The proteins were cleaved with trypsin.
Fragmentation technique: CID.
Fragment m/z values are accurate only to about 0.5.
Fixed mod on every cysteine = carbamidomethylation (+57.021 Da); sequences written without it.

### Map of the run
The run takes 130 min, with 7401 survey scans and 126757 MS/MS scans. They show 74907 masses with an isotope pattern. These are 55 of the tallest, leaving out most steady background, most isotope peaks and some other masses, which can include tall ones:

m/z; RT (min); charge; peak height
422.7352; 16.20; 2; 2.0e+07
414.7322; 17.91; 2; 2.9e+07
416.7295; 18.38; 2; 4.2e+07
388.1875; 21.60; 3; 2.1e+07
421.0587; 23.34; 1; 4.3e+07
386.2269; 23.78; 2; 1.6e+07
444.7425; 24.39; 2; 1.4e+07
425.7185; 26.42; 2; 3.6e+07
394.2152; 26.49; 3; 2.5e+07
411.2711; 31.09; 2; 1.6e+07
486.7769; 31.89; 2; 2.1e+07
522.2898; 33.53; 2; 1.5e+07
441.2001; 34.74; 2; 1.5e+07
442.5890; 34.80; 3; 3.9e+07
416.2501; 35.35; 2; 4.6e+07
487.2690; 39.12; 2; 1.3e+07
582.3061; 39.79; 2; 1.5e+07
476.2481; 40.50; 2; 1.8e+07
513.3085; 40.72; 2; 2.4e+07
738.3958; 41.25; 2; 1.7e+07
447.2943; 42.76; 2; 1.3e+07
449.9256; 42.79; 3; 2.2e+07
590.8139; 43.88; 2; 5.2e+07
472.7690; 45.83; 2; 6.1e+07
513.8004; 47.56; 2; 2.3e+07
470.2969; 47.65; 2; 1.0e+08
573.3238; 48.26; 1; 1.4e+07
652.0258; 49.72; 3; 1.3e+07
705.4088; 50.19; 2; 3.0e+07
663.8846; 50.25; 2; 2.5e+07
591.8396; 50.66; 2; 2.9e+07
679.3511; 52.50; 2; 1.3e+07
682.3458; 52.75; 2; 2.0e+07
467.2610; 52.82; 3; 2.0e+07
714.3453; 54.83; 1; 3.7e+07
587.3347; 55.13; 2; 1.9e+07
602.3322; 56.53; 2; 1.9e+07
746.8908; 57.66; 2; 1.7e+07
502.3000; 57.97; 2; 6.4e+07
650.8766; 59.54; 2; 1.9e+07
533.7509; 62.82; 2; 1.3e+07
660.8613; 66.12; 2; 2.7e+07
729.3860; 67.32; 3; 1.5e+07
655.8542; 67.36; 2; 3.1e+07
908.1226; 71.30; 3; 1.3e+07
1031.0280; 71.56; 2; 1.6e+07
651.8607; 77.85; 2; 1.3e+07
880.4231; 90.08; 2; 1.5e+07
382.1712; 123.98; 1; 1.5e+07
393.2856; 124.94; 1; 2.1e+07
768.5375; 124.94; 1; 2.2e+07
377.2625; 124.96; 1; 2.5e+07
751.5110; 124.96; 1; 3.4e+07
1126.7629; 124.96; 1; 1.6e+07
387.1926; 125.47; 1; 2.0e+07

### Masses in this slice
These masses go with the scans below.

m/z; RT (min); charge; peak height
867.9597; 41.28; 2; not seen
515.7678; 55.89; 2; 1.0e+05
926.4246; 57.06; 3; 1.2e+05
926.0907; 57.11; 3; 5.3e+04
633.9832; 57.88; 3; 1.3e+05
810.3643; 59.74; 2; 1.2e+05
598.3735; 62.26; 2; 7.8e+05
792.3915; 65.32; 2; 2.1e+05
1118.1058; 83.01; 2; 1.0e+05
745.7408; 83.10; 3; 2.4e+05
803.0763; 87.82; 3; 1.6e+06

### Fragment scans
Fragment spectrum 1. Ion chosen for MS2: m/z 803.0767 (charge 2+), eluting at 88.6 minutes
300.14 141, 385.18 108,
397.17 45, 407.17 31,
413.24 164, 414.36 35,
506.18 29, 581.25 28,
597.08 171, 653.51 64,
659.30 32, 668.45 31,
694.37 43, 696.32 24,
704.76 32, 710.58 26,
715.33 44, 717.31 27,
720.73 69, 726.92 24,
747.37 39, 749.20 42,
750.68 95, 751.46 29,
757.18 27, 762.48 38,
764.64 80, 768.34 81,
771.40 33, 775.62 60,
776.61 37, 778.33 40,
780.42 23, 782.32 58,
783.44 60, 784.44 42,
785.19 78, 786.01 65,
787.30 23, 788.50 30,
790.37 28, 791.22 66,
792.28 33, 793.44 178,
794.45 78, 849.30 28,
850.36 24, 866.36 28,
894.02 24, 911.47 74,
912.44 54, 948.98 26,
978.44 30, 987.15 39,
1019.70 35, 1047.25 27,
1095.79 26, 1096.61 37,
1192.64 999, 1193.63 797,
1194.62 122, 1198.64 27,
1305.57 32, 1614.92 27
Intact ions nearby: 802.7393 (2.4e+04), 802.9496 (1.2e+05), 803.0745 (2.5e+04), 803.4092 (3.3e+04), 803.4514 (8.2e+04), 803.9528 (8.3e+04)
Marked peaks: no ion series assigned
Peptide: no peptide assigned

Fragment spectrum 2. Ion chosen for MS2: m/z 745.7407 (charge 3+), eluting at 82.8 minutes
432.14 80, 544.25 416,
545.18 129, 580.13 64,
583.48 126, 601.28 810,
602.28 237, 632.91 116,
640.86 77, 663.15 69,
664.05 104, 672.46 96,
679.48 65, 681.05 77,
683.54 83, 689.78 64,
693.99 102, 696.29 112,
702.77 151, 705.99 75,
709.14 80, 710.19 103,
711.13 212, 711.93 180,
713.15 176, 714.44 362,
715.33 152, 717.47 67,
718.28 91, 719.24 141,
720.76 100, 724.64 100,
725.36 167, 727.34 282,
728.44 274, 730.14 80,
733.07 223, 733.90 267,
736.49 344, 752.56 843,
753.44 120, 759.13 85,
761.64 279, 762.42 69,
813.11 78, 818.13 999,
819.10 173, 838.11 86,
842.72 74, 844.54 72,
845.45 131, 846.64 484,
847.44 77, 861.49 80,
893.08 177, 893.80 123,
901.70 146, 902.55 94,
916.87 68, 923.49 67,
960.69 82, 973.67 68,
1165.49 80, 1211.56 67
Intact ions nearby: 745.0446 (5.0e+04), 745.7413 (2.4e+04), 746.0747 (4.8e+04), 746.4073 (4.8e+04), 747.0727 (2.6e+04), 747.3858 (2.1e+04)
Marked peaks: {"544.25": "y5", "601.28": "y6", "714.44": "y7", "720.76": "y15²⁺", "1165.49": "b12", "583.48": "b12²⁺", "632.91": "b13²⁺", "761.64": "b16²⁺", "818.13": "b17²⁺", "846.64": "b18²⁺", "923.49": "b20²⁺", "696.29": "y7-H2O", "973.67": "y20-H2O²⁺", "752.56": "b16-H2O²⁺", "545.18": "y5 13C", "602.28": "y6 13C", "715.33": "y7 13C"}
Peptide: TGINPAQIGDVVVGTVLGPGSQR, probability 0.90

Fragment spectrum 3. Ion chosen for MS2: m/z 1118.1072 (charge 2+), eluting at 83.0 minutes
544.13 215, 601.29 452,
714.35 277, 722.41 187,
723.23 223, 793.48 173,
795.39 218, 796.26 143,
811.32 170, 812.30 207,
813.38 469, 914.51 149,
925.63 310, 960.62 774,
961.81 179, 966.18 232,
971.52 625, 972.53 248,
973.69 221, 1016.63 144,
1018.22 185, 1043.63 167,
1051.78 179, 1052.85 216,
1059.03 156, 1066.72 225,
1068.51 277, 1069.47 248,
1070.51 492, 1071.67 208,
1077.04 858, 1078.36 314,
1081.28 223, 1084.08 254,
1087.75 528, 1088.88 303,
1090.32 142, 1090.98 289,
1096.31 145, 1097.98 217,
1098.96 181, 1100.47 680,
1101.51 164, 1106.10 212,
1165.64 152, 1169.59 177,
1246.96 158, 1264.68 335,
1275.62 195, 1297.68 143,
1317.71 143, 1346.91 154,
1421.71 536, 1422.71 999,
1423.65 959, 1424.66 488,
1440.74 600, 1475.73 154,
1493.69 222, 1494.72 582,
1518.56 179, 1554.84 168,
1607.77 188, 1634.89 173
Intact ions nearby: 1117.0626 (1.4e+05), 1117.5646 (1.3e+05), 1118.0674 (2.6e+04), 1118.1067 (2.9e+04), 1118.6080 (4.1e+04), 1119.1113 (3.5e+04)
The same neutral mass as scan 2, at another charge and at about the same time. The peaks in common include that scan's b12, y5, y6 and y7.
Marked peaks: {"544.13": "y5", "601.29": "y6", "714.35": "y7", "813.38": "y8", "914.51": "y9", "971.52": "y10", "1070.51": "y11", "1169.59": "y12", "1440.74": "y15", "925.63": "y19²⁺", "795.39": "b8", "1165.64": "b12", "1264.68": "b13", "1422.71": "b15", "1634.89": "b17", "796.26": "b8 13C", "972.53": "y10 13C", "1071.67": "y11 13C", "1423.65": "b15 13C"}
Peptide: TGINPAQIGDVVVGTVLGPGSQR, probability 0.90

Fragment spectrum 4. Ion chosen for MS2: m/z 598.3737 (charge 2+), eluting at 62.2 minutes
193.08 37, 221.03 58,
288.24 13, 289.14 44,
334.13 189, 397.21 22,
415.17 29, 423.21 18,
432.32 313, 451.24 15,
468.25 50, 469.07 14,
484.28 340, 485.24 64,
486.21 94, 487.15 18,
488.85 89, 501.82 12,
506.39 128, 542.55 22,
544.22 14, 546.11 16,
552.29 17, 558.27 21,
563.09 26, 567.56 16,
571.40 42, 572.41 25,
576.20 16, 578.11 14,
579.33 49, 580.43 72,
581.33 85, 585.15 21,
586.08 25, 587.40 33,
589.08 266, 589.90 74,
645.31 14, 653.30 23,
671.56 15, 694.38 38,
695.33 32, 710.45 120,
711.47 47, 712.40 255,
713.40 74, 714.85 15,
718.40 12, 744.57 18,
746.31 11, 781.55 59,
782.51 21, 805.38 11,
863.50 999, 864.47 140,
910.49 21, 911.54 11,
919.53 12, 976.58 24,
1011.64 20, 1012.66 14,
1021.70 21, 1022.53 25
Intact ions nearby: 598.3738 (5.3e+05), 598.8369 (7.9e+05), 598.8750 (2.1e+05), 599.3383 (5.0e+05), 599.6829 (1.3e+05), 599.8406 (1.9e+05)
Marked peaks: {"484.28": "y4", "710.45": "y6", "781.55": "y7", "910.49": "y8", "506.39": "y9²⁺", "415.17": "b4", "486.21": "b5", "712.40": "b7", "1021.70": "b10", "579.33": "y5-H2O", "580.43": "y5-NH3", "397.21": "b4-H2O", "468.25": "b5-H2O", "581.33": "b6-H2O", "694.38": "b7-H2O", "571.40": "a6", "589.08": "p-H2O²⁺", "469.07": "b5-H2O 13C", "485.24": "y4 13C", "487.15": "b5 13C", "711.47": "y6 13C", "713.40": "b7 13C", "782.51": "y7 13C", "911.54": "y8 13C"}
Peptide: AITEAILPVIR, probability 0.99

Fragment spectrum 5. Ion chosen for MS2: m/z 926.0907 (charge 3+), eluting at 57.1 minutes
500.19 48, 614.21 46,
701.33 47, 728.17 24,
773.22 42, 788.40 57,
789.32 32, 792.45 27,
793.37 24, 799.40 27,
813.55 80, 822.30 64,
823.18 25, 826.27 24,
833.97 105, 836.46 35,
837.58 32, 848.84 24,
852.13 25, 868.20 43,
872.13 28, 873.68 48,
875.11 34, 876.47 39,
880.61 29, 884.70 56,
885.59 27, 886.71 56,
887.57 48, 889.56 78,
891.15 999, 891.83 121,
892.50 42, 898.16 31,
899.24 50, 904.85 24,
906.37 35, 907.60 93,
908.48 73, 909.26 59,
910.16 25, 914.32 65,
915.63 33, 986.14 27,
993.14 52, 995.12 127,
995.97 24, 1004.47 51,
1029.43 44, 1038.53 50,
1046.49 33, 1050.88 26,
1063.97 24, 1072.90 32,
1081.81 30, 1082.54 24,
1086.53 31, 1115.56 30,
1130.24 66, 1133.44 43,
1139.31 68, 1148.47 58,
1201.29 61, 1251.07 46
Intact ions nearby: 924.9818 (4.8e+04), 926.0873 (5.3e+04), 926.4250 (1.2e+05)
Marked peaks: {"500.19": "y4", "701.33": "y6", "788.40": "y7", "1004.47": "y9", "1133.44": "y10", "833.97": "y22³⁺", "792.45": "b7", "995.12": "b17²⁺", "813.55": "b14-H2O²⁺", "789.32": "y7 13C"}
Peptide: LYVTEADPEHEPYVEDTSSNPLDR, probability 0.90

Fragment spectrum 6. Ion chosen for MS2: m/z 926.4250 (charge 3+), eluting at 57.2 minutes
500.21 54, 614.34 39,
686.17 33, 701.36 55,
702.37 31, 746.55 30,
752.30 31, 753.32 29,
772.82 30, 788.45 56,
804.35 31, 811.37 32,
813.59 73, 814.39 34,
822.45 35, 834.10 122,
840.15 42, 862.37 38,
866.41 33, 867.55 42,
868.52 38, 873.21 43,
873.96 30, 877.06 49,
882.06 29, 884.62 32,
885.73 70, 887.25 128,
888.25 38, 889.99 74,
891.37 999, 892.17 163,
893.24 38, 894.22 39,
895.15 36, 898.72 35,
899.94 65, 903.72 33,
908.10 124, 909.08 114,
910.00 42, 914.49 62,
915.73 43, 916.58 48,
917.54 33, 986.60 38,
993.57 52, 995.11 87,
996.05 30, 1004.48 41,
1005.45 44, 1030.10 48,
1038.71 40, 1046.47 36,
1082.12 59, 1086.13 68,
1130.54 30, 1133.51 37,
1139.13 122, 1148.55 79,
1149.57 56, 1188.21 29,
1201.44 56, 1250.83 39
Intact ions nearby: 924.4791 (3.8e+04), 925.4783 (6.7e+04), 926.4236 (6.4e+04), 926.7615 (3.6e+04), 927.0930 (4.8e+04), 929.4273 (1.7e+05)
Marked peaks: {"500.21": "y4", "614.34": "y5", "701.36": "y6", "788.45": "y7", "1004.48": "y9", "1133.51": "y10", "834.10": "y22³⁺", "887.25": "b15²⁺", "995.11": "b17²⁺", "1139.13": "b20²⁺", "702.37": "y6 13C"}
Peptide: LYVTEADPEHEPYVEDTSSNPLDR with an M+1 precursor, probability 0.99

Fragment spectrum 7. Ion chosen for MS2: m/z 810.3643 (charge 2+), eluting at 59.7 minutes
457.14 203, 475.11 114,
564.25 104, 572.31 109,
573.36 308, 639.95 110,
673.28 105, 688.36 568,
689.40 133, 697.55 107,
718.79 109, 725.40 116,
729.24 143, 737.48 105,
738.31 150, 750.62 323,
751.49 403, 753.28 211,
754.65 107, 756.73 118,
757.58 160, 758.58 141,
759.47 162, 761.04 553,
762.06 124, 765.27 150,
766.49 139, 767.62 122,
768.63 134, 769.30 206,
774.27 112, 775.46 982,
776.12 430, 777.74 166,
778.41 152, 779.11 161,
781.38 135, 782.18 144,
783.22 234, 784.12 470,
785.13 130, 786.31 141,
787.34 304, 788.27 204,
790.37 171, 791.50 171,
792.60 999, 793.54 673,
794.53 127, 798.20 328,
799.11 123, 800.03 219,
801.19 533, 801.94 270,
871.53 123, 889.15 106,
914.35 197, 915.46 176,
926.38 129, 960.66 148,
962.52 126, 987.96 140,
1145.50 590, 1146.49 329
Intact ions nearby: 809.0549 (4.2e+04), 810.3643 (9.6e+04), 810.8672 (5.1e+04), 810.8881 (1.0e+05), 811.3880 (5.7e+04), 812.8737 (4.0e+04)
Marked peaks: {"688.36": "y6", "787.34": "y7", "1145.50": "y10", "573.36": "y10²⁺", "475.11": "b4", "572.31": "b5", "457.14": "b4-H2O", "914.35": "b8-H2O", "801.19": "p-H2O²⁺", "689.40": "y6 13C", "1146.49": "y10 13C"}
Peptide: EEDTPNFVGSFYSK, probability 0.90

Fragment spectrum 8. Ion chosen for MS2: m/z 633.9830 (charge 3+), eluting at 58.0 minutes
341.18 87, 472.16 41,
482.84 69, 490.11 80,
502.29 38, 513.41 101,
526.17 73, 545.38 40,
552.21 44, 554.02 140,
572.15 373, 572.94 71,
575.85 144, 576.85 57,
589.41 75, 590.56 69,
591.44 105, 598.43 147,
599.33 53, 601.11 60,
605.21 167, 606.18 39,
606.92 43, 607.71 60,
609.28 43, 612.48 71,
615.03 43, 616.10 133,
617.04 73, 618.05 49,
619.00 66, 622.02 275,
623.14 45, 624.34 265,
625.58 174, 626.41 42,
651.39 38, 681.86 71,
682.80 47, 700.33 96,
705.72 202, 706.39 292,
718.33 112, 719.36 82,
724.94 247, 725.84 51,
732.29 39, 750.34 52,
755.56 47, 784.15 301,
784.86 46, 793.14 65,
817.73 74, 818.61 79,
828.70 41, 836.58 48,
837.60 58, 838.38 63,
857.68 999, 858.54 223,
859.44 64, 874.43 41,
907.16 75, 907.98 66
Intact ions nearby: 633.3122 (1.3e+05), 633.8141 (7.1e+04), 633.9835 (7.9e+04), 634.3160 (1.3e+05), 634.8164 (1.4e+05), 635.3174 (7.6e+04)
Marked peaks: {"591.44": "y4", "706.39": "y5", "575.85": "y10²⁺", "705.72": "y12²⁺", "784.15": "y14²⁺", "857.68": "y15²⁺", "572.15": "y15³⁺", "490.11": "b5", "750.34": "b7"}
Peptide: GEFGVFLVSNGSN[Deamidated]RPYR, probability 0.85 / GEFGVFLVSN[Deamidated]GSNRPYR, probability 0.10
These differ only in where the modification sits.

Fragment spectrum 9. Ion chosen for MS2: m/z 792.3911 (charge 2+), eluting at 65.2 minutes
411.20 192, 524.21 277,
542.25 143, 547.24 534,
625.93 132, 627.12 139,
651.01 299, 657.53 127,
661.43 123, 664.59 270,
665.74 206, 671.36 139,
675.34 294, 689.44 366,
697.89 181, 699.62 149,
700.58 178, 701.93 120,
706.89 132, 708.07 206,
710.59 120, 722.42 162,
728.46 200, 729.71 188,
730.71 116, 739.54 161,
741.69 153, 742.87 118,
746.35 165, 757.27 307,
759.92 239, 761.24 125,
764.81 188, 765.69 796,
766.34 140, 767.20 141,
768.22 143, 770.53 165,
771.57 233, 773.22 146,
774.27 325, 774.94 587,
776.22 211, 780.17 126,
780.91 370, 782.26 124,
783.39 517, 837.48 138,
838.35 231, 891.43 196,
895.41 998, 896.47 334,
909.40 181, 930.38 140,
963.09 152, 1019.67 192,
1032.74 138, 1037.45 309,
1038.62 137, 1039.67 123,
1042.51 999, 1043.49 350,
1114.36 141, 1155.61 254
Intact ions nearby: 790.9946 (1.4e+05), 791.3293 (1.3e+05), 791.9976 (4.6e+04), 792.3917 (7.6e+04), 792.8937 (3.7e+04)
Marked peaks: {"547.24": "y5", "675.34": "y6", "838.35": "y7", "895.41": "y8", "1042.51": "y9", "1155.61": "y10", "542.25": "b5", "689.44": "b6", "746.35": "b7", "909.40": "b8", "1037.45": "b9", "411.20": "b4-H2O", "524.21": "b5-H2O", "671.36": "b6-H2O", "891.43": "b8-H2O", "661.43": "a6", "783.39": "p-H2O²⁺", "896.47": "y8 13C", "1038.62": "b9 13C", "1043.49": "y9 13C"}
Peptide: EGELLFGYQPMATK, probability 0.99

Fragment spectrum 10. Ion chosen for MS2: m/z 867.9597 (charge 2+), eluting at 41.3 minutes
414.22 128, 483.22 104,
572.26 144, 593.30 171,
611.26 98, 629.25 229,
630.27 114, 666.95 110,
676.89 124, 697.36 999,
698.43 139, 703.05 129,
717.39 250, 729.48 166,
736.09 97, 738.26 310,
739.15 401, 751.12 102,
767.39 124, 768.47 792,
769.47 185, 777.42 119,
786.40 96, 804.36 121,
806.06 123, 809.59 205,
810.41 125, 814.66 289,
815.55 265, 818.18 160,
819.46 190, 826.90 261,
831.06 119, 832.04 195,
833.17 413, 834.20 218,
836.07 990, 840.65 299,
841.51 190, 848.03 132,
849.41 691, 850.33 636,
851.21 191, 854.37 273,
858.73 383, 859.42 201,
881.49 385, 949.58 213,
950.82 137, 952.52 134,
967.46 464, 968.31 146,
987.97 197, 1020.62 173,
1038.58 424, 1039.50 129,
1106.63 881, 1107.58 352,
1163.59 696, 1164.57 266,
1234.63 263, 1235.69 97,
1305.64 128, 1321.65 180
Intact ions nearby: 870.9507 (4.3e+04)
Marked peaks: {"414.22": "y4", "697.36": "y7", "768.47": "y8", "881.49": "y9", "952.52": "y10", "1106.63": "y12", "1163.59": "y13", "1234.63": "y14", "1305.64": "y15", "703.05": "y16²⁺", "738.26": "y17²⁺", "572.26": "b7", "629.25": "b8", "854.37": "b11", "967.46": "b12", "1038.58": "b13", "1321.65": "b16", "483.22": "b6-H2O", "611.26": "b8-H2O", "949.58": "b12-H2O", "1020.62": "b13-H2O", "858.73": "p-H2O²⁺", "630.27": "b8 13C", "698.43": "y7 13C", "769.47": "y8 13C", "968.31": "b12 13C", "1039.50": "b13 13C", "1107.58": "y12 13C", "1164.57": "y13 13C", "1235.69": "y14 13C"}
Peptide: ASTAVAAGPGAIAPDAPAAR, probability 0.99

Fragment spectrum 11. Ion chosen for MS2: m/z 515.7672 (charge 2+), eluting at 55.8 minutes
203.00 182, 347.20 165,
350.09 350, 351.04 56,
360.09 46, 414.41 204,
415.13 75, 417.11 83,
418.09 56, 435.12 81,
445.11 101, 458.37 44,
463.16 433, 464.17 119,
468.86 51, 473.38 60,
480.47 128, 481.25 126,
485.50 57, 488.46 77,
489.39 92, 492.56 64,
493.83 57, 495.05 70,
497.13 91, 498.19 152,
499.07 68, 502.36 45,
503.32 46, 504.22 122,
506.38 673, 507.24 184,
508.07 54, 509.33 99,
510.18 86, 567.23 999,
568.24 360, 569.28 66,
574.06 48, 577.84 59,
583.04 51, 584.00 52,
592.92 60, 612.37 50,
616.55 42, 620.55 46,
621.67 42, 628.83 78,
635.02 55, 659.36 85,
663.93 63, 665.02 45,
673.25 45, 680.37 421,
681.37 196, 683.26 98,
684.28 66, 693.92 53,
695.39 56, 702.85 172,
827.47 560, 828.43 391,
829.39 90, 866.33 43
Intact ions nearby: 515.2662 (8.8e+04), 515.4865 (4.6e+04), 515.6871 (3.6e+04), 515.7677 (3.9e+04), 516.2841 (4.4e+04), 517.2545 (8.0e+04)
Marked peaks: {"347.20": "y3", "567.23": "y5", "680.37": "y6", "827.47": "y7", "414.41": "y7²⁺", "203.00": "b2", "350.09": "b3", "463.16": "b4", "683.26": "b6", "445.11": "b4-H2O", "506.38": "p-H2O²⁺", "351.04": "b3 13C", "464.17": "b4 13C", "568.24": "y5 13C", "681.37": "y6 13C"}
Peptide: SDFLGYSLK with an M+1 precursor, probability 0.65 / SDFLGYSIK with an M+1 precursor, probability 0.30
Leucine and isoleucine cannot be told apart here.

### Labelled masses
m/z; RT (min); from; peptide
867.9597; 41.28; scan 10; ASTAVAAGPGAIAPDAPAAR
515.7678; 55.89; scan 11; SDFLGYSLK with an M+1 precursor (I or L uncertain)
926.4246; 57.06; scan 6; LYVTEADPEHEPYVEDTSSNPLDR with an M+1 precursor
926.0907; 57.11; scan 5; LYVTEADPEHEPYVEDTSSNPLDR
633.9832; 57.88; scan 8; GEFGVFLVSNGSN[Deamidated]RPYR (site uncertain)
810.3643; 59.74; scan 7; EEDTPNFVGSFYSK
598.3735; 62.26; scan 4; AITEAILPVIR
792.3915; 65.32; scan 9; EGELLFGYQPMATK
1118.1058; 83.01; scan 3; TGINPAQIGDVVVGTVLGPGSQR
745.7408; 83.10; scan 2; TGINPAQIGDVVVGTVLGPGSQR
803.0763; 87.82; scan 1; not assigned